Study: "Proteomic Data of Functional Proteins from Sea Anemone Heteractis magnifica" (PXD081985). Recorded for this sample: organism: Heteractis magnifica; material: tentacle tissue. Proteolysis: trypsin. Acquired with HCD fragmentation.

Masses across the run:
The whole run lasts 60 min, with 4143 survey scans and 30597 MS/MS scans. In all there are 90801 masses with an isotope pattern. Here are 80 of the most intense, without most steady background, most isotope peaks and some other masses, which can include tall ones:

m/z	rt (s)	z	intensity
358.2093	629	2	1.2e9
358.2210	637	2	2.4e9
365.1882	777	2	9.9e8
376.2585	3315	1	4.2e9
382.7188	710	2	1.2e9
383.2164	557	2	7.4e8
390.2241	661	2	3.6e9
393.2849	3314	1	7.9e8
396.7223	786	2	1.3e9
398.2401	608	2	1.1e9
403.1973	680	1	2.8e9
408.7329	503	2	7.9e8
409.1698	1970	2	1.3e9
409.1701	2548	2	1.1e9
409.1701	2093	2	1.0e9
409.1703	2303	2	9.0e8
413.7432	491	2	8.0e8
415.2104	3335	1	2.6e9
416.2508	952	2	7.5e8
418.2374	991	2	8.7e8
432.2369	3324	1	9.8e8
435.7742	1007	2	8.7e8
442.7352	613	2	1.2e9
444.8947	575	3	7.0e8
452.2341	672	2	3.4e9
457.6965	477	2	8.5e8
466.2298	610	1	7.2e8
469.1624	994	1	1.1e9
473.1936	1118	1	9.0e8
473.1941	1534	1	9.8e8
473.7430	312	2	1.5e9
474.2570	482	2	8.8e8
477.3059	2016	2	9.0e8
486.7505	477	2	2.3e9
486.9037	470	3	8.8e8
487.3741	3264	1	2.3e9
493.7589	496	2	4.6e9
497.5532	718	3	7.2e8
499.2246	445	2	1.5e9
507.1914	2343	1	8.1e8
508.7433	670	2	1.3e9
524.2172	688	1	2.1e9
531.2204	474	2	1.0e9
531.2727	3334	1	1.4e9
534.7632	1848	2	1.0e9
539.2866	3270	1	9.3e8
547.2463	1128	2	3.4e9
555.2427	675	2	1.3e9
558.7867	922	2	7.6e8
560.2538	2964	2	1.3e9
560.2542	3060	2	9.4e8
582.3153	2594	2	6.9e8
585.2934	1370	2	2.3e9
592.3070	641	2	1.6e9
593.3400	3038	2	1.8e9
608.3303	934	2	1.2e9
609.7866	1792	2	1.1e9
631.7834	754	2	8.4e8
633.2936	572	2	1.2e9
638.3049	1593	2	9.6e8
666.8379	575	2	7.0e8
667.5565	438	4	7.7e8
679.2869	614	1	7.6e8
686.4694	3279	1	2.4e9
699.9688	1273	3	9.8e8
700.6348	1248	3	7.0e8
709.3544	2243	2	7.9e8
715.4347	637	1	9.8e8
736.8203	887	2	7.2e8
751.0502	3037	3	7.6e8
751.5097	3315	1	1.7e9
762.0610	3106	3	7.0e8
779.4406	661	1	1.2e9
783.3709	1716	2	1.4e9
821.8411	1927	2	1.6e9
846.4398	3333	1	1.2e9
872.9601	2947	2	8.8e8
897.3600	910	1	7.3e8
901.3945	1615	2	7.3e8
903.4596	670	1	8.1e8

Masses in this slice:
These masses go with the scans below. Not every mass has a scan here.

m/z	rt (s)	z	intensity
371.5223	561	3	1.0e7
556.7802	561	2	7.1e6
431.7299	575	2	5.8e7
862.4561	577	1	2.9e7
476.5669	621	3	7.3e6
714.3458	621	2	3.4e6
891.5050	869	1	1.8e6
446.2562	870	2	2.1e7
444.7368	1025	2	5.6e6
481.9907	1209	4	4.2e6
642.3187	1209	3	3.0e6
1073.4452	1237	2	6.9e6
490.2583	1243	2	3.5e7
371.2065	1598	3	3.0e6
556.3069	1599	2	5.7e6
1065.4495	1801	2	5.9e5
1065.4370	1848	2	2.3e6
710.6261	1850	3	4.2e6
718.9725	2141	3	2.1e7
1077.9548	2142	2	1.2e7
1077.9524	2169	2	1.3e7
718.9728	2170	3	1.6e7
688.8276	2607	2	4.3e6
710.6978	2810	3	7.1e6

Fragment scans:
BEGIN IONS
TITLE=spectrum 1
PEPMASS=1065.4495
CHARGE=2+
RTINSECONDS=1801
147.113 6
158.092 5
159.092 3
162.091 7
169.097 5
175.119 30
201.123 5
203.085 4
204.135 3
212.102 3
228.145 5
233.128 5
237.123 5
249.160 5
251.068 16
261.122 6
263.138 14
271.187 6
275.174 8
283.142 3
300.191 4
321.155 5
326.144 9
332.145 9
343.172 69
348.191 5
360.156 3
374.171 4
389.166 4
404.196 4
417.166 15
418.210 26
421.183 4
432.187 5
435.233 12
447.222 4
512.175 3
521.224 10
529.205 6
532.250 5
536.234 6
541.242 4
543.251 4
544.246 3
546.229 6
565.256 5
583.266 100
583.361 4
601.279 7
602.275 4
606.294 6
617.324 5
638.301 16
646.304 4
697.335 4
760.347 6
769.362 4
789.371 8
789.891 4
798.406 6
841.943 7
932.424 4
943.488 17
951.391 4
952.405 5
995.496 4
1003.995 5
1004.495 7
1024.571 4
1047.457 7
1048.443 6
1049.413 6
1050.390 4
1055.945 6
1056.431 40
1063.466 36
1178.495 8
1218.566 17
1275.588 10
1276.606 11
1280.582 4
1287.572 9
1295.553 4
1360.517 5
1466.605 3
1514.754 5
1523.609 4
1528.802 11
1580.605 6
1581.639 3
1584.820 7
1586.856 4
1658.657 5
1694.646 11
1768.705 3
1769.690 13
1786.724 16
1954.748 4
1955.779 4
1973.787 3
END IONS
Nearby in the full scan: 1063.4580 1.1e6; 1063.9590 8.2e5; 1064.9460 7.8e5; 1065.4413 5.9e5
First choice: RADQGMYEDMYYGNPYR selected as M+1
Posterior probability: 99%
Assigned peaks: y1-NH3 (158.092), y1 (175.119), b2 (228.145), y2-NH3 (321.155), b3-NH3 (326.144), b3 (343.172), y3-NH3 (418.210), int(YGNP) (432.187), y3 (435.233), y4-NH3 (532.250), y5 (606.294), y6 (769.362), y7 (932.424), b8 (951.391), b9-NH3 (1049.413), prec-H2O++ (1055.945), prec-NH3++ (1056.431), y8 (1063.466), y9 (1178.495), b11 (1360.517), b12 (1523.609), b13 (1580.605), y13 (1658.657), b14 (1694.646), y14-H2O (1768.705), y14-NH3 (1769.690), y14 (1786.724), b16 (1954.748), y16-NH3 (1955.779)

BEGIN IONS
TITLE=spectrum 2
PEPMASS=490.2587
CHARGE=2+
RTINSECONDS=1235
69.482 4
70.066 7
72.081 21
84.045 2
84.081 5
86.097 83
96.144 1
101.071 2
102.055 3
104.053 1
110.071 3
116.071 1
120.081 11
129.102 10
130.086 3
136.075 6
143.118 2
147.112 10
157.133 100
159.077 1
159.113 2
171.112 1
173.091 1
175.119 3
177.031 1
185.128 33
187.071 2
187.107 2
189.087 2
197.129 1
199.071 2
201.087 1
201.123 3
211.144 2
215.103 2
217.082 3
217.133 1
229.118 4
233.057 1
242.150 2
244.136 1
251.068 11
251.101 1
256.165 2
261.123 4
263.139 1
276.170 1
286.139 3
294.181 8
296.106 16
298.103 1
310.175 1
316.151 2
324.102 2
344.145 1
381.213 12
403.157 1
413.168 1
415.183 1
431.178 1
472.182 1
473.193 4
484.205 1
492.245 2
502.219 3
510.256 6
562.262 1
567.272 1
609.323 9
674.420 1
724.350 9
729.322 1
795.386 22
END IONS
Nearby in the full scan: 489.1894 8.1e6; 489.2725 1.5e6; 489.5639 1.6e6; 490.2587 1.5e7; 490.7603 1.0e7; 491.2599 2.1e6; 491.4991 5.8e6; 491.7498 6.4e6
First choice: no confident match

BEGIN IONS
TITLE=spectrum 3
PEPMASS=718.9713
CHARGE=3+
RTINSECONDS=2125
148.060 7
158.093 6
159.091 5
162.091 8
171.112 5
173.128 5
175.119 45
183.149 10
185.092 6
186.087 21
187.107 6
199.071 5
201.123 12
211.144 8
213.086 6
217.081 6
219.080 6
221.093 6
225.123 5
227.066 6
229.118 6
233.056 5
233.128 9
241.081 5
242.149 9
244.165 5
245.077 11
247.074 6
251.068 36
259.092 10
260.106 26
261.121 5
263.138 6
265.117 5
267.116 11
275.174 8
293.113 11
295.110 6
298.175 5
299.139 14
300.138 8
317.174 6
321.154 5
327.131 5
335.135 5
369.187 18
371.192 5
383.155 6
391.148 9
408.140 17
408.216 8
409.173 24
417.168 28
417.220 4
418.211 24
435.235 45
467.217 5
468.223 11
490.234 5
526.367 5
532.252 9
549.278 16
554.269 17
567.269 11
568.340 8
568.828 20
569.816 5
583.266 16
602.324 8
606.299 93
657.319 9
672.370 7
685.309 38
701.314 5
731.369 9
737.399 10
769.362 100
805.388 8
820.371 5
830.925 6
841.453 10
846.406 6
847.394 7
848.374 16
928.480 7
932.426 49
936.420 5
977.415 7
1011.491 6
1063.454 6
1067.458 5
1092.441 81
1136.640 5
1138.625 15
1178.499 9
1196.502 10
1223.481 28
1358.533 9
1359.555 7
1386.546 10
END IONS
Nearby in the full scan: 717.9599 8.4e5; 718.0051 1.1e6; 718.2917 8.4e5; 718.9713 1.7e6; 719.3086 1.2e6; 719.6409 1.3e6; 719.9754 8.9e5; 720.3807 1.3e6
First choice: [+26.0157]-RADQGMYEDMYYGNPYR
Posterior probability: 75%
Assigned peaks: y1-NH3 (158.093), y1 (175.119), int(QG) (186.087), int(ED-CO) (217.081), int(DM-CO) (219.080), int(YG) (221.093), int(ED-H2O) (227.066), int(PY-CO) (233.128), int(ED) (245.077), int(DM) (247.074), int(PY) (261.121), int(YE-CO) (265.117), int(MY-CO) (267.116), int(YE) (293.113), int(MY) (295.110), int(YY-CO) (299.139), y2-NH3 (321.154), int(YY) (327.131), int(YGN) (335.135), b3 (369.187), int(YED) (408.140), y3-NH3 (418.211), y3 (435.235), y4-NH3 (532.252), y4 (549.278), b5 (554.269), y5 (606.299), b6 (685.309), y6 (769.362), a7 (820.371), b7 (848.374), y7 (932.426), b8 (977.415), b9 (1092.441), y9 (1178.499), b10 (1223.481), b11 (1386.546)

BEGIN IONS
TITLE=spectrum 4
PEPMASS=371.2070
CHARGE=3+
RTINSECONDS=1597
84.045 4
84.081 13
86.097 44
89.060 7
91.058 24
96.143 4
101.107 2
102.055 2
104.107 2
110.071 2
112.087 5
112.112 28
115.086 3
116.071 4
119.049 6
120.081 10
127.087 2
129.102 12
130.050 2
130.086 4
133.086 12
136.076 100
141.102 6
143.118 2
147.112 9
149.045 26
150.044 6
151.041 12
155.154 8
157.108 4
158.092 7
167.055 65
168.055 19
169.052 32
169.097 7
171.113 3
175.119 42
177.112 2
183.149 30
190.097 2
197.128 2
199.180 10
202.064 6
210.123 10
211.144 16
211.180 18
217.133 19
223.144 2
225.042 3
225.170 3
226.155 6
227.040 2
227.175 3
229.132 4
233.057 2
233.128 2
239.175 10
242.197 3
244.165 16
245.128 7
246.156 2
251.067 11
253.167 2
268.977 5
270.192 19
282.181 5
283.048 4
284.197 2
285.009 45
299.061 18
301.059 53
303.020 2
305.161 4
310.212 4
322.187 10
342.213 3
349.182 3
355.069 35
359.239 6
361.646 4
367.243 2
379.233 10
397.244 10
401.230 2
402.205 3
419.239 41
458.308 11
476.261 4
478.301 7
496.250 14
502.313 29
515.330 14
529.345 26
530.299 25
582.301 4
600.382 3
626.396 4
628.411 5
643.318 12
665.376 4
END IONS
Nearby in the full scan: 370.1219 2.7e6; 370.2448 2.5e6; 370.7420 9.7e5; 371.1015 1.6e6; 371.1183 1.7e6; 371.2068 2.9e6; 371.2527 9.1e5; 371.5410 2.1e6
First choice: RLPYYPFR
Posterior probability: 90%
Assigned peaks: L/I immonium (86.097), R-NH3 immonium (112.087), F immonium (120.081), b2-NH3++ (127.087), Y immonium (136.076), y1-H2O (157.108), y1-NH3 (158.092), y1 (175.119), y3++ (210.123), a2 (242.197), b2-NH3 (253.167), b2 (270.192), y2-NH3 (305.161), y2 (322.187), b3 (367.243), y3-H2O (401.230), y3 (419.239), y4 (582.301)

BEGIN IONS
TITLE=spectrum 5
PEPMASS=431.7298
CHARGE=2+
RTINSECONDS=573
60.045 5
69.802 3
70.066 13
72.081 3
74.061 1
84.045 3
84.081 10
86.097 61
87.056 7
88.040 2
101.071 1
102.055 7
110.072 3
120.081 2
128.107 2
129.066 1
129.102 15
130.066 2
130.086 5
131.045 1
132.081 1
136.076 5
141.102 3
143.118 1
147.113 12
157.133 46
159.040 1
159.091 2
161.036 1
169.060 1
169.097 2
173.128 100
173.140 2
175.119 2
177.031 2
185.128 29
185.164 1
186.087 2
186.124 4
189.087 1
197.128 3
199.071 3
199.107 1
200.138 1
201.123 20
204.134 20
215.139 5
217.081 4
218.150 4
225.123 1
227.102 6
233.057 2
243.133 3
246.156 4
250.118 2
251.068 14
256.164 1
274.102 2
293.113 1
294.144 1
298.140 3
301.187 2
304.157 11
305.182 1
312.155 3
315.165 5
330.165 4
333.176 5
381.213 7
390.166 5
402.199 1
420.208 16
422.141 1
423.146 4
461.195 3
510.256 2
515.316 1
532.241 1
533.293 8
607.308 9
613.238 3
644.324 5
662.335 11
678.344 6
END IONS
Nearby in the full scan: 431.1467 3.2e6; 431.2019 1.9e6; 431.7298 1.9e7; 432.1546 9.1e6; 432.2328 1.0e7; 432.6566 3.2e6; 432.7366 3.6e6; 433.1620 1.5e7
First choice: SLEISEGK
Posterior probability: 99%
Assigned peaks: a1 (60.045), E-H2O immonium (84.045), K-NH3 immonium (84.081), L/I immonium (86.097), E immonium (102.055), y1-H2O (129.102), y1-NH3 (130.086), y1 (147.113), a2 (173.128), y2-H2O (186.124), int(SE-CO) (189.087), int(SE-H2O) (199.071), b2 (201.123), y2 (204.134), int(LE-CO) (215.139), int(SE) (217.081), int(LE-H2O) (225.123), int(LE) (243.133), int(SEG) (274.102), b3-H2O (312.155), y3-H2O (315.165), b3 (330.165), y3 (333.176), y4-H2O (402.199), y4 (420.208), y5 (533.293), y6-H2O (644.324), y6 (662.335)

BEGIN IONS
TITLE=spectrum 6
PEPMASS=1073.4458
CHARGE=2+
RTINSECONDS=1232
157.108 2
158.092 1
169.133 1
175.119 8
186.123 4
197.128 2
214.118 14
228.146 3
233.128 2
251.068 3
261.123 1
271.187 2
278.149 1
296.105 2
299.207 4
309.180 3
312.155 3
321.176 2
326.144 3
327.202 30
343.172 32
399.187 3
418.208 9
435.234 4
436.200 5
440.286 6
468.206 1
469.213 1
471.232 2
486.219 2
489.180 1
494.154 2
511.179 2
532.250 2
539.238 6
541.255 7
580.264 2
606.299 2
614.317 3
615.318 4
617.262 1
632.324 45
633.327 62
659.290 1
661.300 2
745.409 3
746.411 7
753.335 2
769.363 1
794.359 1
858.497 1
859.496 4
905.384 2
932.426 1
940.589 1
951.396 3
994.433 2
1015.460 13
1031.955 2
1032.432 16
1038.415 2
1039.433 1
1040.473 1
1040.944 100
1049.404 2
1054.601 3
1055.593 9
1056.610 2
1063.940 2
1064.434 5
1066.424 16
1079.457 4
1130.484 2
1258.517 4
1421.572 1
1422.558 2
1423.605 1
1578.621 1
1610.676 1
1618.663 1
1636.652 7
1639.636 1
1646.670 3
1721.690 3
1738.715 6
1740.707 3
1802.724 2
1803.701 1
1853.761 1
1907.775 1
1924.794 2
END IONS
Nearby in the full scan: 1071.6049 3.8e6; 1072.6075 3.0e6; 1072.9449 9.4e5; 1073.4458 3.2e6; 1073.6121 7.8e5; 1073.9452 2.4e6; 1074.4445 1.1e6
First choice: RADQGMYEDM[+15.9949]YYGNPYR selected as M+1
Posterior probability: 99%
Assigned peaks: y1-H2O (157.108), y1-NH3 (158.092), y1 (175.119), b2 (228.146), b3-NH3 (326.144), b3 (343.172), y3-NH3 (418.208), y3 (435.234), b4 (471.232), y4-NH3 (532.250), y5 (606.299), b6 (659.290), y6 (769.363), y7 (932.426), b8 (951.396), y8-CH4SO (1015.460), prec-CH4SO++ (1040.944), b9-NH3 (1049.404), prec-H2O++ (1063.940), prec-NH3++ (1064.434), b9 (1066.424), y8 (1079.457), y9-CH4SO (1130.484), y14-CH4SO (1738.715), y14 (1802.724)

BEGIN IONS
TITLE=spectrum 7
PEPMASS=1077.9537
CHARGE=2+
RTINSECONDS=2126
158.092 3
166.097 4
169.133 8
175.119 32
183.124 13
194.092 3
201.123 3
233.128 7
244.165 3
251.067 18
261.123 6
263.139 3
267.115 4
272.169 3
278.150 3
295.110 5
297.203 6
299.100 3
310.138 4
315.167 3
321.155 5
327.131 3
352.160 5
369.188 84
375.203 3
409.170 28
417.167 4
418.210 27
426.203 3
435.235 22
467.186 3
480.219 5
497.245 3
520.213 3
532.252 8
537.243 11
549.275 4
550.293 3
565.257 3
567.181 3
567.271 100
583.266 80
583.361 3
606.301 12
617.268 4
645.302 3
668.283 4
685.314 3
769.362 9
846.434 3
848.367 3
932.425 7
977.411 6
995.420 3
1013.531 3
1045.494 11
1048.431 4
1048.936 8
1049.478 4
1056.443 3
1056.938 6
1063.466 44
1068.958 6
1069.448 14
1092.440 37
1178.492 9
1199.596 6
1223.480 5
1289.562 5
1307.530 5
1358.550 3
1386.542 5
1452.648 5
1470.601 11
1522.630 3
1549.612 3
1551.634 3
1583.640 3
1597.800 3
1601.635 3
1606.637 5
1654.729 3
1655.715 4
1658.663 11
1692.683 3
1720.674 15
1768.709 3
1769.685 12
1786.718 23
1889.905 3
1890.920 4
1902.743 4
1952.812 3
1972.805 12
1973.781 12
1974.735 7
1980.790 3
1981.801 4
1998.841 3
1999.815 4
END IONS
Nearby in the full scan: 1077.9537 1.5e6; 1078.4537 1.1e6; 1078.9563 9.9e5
First choice: [+26.0157]-RADQGMYEDMYYGNPYR
Posterior probability: 85%
Assigned peaks: y1-NH3 (158.092), y1 (175.119), b1 (183.124), int(PY-CO) (233.128), int(PY) (261.123), int(MY-CO) (267.115), int(MY) (295.110), y2-NH3 (321.155), int(YY) (327.131), b3-NH3 (352.160), b3 (369.188), y3-NH3 (418.210), y3 (435.235), b4-NH3 (480.219), b4 (497.245), y4-NH3 (532.252), b5-NH3 (537.243), y4 (549.275), y5 (606.301), b6-NH3 (668.283), b6 (685.314), y6 (769.362), b7 (848.367), y7 (932.425), b8 (977.411), y8 (1063.466), prec-H2O++ (1068.958), prec-NH3++ (1069.448), b9 (1092.440), y9 (1178.492), b10 (1223.480), y10 (1307.530), a11 (1358.550), b11 (1386.542), y11 (1470.601), b12 (1549.612), y12-H2O (1583.640), y12 (1601.635), b13 (1606.637), y13 (1658.663), a14 (1692.683), b14 (1720.674), y14-H2O (1768.709), y14-NH3 (1769.685), y14 (1786.718), y16 (1972.805), b16 (1980.790), b16 isotope (1981.801)

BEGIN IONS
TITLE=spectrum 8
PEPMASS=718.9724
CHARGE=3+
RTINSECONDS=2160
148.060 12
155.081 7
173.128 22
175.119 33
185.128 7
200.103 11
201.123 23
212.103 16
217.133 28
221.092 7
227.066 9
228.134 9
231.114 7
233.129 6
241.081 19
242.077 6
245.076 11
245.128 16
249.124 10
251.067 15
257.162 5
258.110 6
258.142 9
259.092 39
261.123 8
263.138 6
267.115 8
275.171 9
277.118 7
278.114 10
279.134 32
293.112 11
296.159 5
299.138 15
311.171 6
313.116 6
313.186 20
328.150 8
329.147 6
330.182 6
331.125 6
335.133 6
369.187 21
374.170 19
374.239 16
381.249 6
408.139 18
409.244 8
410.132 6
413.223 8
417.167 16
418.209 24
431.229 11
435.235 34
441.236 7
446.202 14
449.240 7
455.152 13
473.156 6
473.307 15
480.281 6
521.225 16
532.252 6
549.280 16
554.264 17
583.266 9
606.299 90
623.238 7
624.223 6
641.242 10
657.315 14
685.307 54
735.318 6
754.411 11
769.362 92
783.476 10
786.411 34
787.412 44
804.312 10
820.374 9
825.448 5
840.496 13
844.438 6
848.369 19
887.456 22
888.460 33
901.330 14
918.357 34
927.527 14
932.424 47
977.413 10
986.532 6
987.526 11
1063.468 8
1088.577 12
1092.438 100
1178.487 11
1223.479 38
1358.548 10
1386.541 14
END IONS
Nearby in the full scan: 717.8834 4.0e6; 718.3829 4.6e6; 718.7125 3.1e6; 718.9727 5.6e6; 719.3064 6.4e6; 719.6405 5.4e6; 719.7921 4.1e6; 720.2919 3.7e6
The same neutral mass as scan 7, at another charge. Shared peaks include that scan's y1, y3, y4, y5, y6, y7, y8 and y9.
First choice: [+26.0157]-RADQGMYEDMYYGNPYR
Posterior probability: 65%
Assigned peaks: y1 (175.119), b4++ (249.124), int(YGN) (335.133), b3 (369.187), int(YED) (408.139), y3-NH3 (418.209), y3 (435.235), y4-NH3 (532.252), y4 (549.280), b5 (554.264), y5 (606.299), a6 (657.315), b6 (685.307), y6 (769.362), a7 (820.374), b7 (848.369), y7 (932.424), b8 (977.413), y8 (1063.468), b9 (1092.438), y9 (1178.487), b10 (1223.479), a11 (1358.548), b11 (1386.541)

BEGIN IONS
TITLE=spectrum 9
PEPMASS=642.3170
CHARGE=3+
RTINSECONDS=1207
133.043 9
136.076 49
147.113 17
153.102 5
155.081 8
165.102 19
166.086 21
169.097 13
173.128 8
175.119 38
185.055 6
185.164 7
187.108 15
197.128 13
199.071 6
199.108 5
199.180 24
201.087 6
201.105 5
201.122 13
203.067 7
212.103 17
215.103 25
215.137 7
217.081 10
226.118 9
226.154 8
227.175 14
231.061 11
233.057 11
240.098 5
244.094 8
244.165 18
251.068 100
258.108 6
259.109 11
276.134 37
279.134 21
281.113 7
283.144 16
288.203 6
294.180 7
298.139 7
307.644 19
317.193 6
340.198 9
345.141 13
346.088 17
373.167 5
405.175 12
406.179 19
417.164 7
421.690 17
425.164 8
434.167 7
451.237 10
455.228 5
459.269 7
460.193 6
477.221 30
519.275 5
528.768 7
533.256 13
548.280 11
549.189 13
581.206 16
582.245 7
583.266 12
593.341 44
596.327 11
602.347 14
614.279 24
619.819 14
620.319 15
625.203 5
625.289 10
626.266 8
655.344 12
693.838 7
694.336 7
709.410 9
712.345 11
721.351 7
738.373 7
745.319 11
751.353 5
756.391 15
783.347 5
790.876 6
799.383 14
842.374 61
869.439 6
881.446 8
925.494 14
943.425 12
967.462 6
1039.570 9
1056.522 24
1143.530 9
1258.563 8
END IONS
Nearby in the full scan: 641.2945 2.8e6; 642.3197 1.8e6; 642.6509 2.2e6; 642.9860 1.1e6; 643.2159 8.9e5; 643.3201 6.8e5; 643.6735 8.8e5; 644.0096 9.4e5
First choice: VDIPNKDSLTPMHC[+57.0215]AAR
Posterior probability: 99%
Assigned peaks: C(cam) immonium (133.043), y1 (175.119), a2 (187.108), b2 (215.103), y5++ (307.644), y3 (317.193), int(PNK) (340.198), y6++ (373.167), y7++ (421.690), int(PNKD) (455.228), y4-NH3 (460.193), y4 (477.221), y14+++ (533.256), y5 (614.279), int(PNKDSL) (655.344), y12++ (693.838), y12++ isotope (694.336), y6 (745.319), y14-NH3++ (790.876), y14++ (799.383), y7 (842.374), b8 (869.439), y8 (943.425), y9 (1056.522), y10 (1143.530), y11 (1258.563)

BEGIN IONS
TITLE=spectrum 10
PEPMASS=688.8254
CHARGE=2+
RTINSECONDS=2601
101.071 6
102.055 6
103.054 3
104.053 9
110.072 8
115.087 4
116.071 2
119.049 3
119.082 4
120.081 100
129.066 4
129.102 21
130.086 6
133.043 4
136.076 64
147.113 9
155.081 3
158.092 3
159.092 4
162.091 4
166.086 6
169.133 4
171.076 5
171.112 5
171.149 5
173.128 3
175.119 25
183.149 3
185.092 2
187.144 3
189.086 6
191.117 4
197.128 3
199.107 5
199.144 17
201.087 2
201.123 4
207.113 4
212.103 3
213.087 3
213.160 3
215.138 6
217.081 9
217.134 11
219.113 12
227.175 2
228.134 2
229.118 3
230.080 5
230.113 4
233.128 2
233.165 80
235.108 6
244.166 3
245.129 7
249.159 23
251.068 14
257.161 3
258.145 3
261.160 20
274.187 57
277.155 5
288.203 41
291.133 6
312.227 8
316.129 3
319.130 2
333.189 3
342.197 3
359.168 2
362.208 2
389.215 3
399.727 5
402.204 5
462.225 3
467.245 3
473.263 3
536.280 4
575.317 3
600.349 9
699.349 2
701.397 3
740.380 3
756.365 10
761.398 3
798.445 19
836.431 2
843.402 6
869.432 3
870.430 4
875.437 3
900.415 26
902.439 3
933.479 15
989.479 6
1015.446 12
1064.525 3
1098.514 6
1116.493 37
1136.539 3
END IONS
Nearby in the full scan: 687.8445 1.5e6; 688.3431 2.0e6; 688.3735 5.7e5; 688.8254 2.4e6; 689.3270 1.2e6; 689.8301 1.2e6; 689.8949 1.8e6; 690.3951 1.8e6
First choice: FITDGSGYFDVR
Posterior probability: 99%
Assigned peaks: F immonium (120.081), Y immonium (136.076), y1-NH3 (158.092), y1 (175.119), int(IT-CO) (187.144), int(TD-CO) (189.086), int(IT-H2O) (197.128), int(IT) (215.138), int(TD) (217.081), a2 (233.165), y2-NH3 (257.161), b2 (261.160), y2 (274.187), b3 (362.208), y3 (389.215), y4 (536.280), y5 (699.349), y6 (756.365), y7 (843.402), y8 (900.415), y9 (1015.446), y10 (1116.493)

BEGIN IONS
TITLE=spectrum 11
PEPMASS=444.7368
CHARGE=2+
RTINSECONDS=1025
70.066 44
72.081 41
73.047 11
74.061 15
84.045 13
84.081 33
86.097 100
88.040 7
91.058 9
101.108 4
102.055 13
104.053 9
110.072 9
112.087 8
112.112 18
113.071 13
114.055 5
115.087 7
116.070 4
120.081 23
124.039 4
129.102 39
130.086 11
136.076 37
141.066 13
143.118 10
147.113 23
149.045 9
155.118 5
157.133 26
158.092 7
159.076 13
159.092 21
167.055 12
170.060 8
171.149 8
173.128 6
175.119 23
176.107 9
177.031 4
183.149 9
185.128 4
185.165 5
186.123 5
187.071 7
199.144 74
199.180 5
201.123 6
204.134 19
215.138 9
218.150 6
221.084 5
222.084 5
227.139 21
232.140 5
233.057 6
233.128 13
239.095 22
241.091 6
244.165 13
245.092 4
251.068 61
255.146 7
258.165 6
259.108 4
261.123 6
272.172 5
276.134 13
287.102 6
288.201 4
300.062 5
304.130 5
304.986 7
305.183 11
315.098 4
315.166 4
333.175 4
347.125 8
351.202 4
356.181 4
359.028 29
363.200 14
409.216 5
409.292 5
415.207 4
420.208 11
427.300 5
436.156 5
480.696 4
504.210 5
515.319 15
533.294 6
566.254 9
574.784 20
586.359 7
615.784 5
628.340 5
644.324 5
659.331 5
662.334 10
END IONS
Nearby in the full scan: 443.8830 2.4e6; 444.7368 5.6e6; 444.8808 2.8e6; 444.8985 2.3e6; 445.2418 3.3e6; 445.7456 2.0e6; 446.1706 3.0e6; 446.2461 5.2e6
Relative to scan 5, this peptide measures about 26.01 Da heavier. Shared peaks include scan 5's y1, y2, y3, y4, y5 and y6. Moved by the same mass: that scan's b2 to 227.139, b3 to 356.181.
First choice: [+26.0157]-SLEISEGK
Posterior probability: 70%
Assigned peaks: E-H2O immonium (84.045), K-NH3 immonium (84.081), L/I immonium (86.097), K immonium (101.108), E immonium (102.055), b1 (114.055), y1-H2O (129.102), y1-NH3 (130.086), y1 (147.113), y2-H2O (186.123), a2 (199.144), y2 (204.134), b2 (227.139), y3-H2O (315.166), y3 (333.175), b3 (356.181), y4 (420.208), y5 (533.294), y6-H2O (644.324), y6 (662.334)

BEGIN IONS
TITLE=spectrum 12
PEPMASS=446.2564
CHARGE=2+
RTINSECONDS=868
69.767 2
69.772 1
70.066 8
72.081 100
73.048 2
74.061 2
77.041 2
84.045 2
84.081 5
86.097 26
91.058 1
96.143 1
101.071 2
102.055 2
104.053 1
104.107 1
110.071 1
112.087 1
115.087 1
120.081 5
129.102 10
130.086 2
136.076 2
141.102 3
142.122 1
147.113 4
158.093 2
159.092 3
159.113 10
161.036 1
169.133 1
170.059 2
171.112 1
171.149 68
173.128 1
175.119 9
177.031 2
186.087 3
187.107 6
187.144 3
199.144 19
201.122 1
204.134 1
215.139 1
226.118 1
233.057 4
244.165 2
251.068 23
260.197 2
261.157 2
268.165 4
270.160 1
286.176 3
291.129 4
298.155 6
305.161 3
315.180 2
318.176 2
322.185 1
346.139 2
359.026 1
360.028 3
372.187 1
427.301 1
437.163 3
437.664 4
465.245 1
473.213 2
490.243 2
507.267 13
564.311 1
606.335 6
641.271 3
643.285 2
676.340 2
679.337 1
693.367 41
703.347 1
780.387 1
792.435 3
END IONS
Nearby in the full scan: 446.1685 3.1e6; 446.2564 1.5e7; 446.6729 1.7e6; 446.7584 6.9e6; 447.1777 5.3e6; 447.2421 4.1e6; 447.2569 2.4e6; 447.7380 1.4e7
First choice: VVSVGQFR
Posterior probability: 98%
Assigned peaks: V immonium (72.081), Q-NH3 immonium (84.045), Q immonium (101.071), R-NH3 immonium (112.087), F immonium (120.081), y1-NH3 (158.093), int(VS-CO) (159.113), a2 (171.149), y1 (175.119), int(GQ) (186.087), int(VS) (187.107), b2 (199.144), b3-H2O (268.165), b3 (286.176), y2-NH3 (305.161), y2 (322.185), int(SVGQ) (372.187), y4-NH3 (490.243), y4 (507.267), y5 (606.335), y6-NH3 (676.340), y6 (693.367), y7 (792.435)

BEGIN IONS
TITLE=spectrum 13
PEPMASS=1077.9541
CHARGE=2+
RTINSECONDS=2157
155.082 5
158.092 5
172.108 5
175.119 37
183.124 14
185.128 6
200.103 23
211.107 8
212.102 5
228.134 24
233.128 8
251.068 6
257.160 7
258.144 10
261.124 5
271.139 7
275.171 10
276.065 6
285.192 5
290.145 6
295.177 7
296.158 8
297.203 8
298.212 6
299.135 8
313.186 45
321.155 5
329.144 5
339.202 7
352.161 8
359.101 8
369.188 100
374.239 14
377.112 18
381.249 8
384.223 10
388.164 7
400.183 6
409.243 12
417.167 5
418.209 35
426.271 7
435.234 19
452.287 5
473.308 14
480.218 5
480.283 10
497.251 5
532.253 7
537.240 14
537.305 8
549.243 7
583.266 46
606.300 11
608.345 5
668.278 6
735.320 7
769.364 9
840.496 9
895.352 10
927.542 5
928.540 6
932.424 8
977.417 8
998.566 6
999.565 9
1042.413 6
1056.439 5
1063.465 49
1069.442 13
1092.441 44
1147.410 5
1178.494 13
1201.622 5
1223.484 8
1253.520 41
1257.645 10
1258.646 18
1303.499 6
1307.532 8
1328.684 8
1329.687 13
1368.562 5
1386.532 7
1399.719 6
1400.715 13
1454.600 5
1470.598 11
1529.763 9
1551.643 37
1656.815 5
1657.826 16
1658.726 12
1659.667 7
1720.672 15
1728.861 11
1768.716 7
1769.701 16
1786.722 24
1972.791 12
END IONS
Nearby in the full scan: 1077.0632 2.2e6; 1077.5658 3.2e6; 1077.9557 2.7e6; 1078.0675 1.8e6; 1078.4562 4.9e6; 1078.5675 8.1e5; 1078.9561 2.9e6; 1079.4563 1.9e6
Same precursor as scan 7. Recurring here: scan 7's y6, y7, y8, y9, y10, y11, y14 and y16.
First choice: [+26.0157]-RADQGMYEDMYYGNPYR
Posterior probability: 90%
Assigned peaks: y1-NH3 (158.092), y1 (175.119), b1 (183.124), int(NP) (212.102), int(PY-CO) (233.128), int(PY) (261.124), y2-NH3 (321.155), b3-NH3 (352.161), b3 (369.188), y3-NH3 (418.209), y3 (435.234), b4-NH3 (480.218), b4 (497.251), y4-NH3 (532.253), b5-NH3 (537.240), y5 (606.300), b6-NH3 (668.278), y6 (769.364), y7 (932.424), b8 (977.417), y8 (1063.465), prec-NH3++ (1069.442), b9 (1092.441), y9 (1178.494), b10 (1223.484), y10 (1307.532), b11 (1386.532), y11 (1470.598), b14 (1720.672), y14-H2O (1768.716), y14-NH3 (1769.701), y14 (1786.722), y16 (1972.791)

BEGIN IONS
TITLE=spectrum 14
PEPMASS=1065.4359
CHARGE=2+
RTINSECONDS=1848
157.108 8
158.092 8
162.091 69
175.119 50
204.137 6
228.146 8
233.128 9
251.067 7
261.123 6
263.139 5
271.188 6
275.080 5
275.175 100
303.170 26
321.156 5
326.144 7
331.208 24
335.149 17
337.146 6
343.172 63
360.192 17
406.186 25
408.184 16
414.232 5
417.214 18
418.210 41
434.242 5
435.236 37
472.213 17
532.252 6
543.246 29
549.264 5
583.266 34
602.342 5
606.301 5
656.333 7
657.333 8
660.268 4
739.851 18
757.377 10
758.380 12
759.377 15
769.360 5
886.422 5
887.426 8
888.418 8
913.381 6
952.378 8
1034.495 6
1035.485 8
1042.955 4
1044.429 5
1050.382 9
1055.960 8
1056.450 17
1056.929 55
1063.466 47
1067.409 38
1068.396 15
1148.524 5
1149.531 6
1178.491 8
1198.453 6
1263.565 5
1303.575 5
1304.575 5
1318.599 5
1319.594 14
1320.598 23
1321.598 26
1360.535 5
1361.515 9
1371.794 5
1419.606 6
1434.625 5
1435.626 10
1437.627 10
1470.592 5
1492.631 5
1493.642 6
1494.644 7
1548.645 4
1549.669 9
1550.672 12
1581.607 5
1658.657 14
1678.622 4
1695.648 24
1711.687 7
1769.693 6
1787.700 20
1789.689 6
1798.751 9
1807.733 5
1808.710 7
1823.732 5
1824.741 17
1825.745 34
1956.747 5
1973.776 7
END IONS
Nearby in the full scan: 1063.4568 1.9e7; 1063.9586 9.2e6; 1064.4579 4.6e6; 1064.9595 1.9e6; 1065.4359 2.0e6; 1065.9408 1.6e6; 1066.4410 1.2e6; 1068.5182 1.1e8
Against scan 7, the neutral mass is about 25.04 Da lighter. Shared peaks include that scan's y1, y3, y5, y6, y8, y9, y11 and y13. Shifted by that mass: scan 7's b4 to 472.213, b6 to 660.268, b8 to 952.378, b9 to 1067.409, b10 to 1198.453.
First choice: RADQ[+0.9840]GMYEDMYYGNPYR
Posterior probability: 99%
Assigned peaks: y1-H2O (157.108), y1-NH3 (158.092), y1 (175.119), b2 (228.146), y2-NH3 (321.156), b3-NH3 (326.144), b3 (343.172), y3-NH3 (418.210), y3 (435.236), b4 (472.213), y4-NH3 (532.252), y5 (606.301), b6 (660.268), y6 (769.360), b8 (952.378), b9-NH3 (1050.382), prec-NH3++ (1056.929), y8 (1063.466), b9 (1067.409), y9 (1178.491), b10 (1198.453), b11 (1361.515), y11 (1470.592), b13 (1581.607), y13 (1658.657), b14-NH3 (1678.622), b14 (1695.648), y14-H2O (1769.693), y14 (1787.700), y16-NH3 (1956.747), y16 (1973.776)

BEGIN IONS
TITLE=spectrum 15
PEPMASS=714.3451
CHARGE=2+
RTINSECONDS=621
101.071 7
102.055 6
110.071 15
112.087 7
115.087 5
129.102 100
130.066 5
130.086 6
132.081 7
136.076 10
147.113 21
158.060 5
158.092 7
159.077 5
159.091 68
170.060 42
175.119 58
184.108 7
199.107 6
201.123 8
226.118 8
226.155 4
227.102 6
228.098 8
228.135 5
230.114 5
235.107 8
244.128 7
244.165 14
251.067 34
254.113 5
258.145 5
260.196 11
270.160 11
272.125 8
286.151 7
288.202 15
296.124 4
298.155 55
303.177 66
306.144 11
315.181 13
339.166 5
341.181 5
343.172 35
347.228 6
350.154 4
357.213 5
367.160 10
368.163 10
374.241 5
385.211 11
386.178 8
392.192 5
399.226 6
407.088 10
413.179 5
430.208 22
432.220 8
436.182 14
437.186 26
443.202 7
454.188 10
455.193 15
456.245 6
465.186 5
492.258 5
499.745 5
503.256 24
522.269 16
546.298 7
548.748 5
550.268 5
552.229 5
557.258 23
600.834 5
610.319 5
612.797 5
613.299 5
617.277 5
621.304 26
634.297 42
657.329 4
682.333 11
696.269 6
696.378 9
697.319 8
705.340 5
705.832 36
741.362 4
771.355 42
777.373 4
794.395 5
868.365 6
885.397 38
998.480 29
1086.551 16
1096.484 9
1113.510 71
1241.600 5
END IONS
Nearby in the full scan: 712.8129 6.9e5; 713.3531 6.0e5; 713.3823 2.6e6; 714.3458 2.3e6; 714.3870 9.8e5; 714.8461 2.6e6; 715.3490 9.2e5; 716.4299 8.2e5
First choice: WKDLNHMAEQR
Posterior probability: 99%
Assigned peaks: Q immonium (101.071), E immonium (102.055), H immonium (110.071), R-NH3 immonium (112.087), y1-NH3 (158.092), W immonium (159.091), y1 (175.119), int(LN) (228.135), int(KD) (244.128), y2-NH3 (286.151), b2-NH3 (298.155), y2 (303.177), b2 (315.181), int(KDL) (357.213), y6++ (386.178), b3-NH3 (413.179), b3 (430.208), y3 (432.220), y7++ (443.202), int(NHMA) (454.188), y8++ (499.745), y4 (503.256), y9-NH3++ (548.748), y9++ (557.258), y10-NH3++ (612.797), y10-NH3++ isotope (613.299), y10++ (621.304), y5 (634.297), b5 (657.329), prec-H2O++ (705.340), prec-NH3++ (705.832), y6 (771.355), b6-NH3 (777.373), b6 (794.395), y7-NH3 (868.365), y7 (885.397), y8 (998.480), y9-NH3 (1096.484), y9 (1113.510), y10 (1241.600)

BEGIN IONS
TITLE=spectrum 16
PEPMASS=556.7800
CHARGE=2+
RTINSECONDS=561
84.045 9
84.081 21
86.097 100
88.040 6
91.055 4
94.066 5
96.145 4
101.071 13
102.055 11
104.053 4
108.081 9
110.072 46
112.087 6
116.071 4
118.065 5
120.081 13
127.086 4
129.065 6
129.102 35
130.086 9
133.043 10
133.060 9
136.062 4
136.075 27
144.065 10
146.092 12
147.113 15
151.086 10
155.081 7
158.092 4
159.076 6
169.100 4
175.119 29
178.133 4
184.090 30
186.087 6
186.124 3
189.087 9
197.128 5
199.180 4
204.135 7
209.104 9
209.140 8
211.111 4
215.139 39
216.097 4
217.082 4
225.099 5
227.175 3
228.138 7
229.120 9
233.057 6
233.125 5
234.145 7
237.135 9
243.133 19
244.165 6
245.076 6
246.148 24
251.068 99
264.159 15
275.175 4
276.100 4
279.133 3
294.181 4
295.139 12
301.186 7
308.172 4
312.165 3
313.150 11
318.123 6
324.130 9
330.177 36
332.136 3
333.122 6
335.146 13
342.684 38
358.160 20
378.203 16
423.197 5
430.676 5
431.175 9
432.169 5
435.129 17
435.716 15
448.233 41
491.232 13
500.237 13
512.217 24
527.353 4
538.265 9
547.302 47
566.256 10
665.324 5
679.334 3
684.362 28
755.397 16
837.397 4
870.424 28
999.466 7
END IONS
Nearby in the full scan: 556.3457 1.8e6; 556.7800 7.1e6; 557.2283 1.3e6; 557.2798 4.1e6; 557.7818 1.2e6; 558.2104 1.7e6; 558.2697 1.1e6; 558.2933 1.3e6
First choice: LEDAHVIC[+57.0215]R
Posterior probability: 99%
Assigned peaks: E-H2O immonium (84.045), L/I immonium (86.097), D immonium (88.040), E immonium (102.055), H immonium (110.072), R-NH3 immonium (112.087), C(cam) immonium (133.043), y1-NH3 (158.092), y1 (175.119), int(AH) (209.104), int(HV-CO) (209.140), a2 (215.139), int(ED-CO) (217.082), int(HV) (237.135), b2 (243.133), int(ED) (245.076), int(AHV) (308.172), y2-NH3 (318.123), int(DAH) (324.130), y2 (335.146), y5++ (342.684), b3 (358.160), y6++ (378.203), int(DAHV) (423.197), y7++ (435.716), y3 (448.233), y8-H2O++ (491.232), y8++ (500.237), a5 (538.265), y4 (547.302), b5 (566.256), b6 (665.324), y5 (684.362), y6 (755.397), y7 (870.424), y8 (999.466)

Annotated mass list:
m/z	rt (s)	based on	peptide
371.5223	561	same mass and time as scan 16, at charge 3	LEDAHVIC[+57.0215]R
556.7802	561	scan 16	LEDAHVIC[+57.0215]R
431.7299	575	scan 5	SLEISEGK
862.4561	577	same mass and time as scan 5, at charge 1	SLEISEGK
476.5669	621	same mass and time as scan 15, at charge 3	WKDLNHMAEQR
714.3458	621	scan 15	WKDLNHMAEQR
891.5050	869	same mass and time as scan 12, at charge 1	VVSVGQFR
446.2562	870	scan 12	VVSVGQFR
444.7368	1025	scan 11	[+26.0157]-SLEISEGK (uncertain)
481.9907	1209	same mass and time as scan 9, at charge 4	VDIPNKDSLTPMHC[+57.0215]AAR
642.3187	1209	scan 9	VDIPNKDSLTPMHC[+57.0215]AAR
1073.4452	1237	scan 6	RADQGMYEDM[+15.9949]YYGNPYR selected as M+1
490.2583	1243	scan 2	unassigned
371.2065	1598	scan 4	RLPYYPFR
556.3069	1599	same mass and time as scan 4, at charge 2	RLPYYPFR
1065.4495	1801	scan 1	RADQGMYEDMYYGNPYR selected as M+1
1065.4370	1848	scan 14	RADQ[+0.9840]GMYEDMYYGNPYR
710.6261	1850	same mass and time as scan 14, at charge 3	RADQ[+0.9840]GMYEDMYYGNPYR
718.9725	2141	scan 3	[+26.0157]-RADQGMYEDMYYGNPYR (uncertain)
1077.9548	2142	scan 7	[+26.0157]-RADQGMYEDMYYGNPYR
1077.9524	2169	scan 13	[+26.0157]-RADQGMYEDMYYGNPYR
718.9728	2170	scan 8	[+26.0157]-RADQGMYEDMYYGNPYR (uncertain)
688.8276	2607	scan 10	FITDGSGYFDVR
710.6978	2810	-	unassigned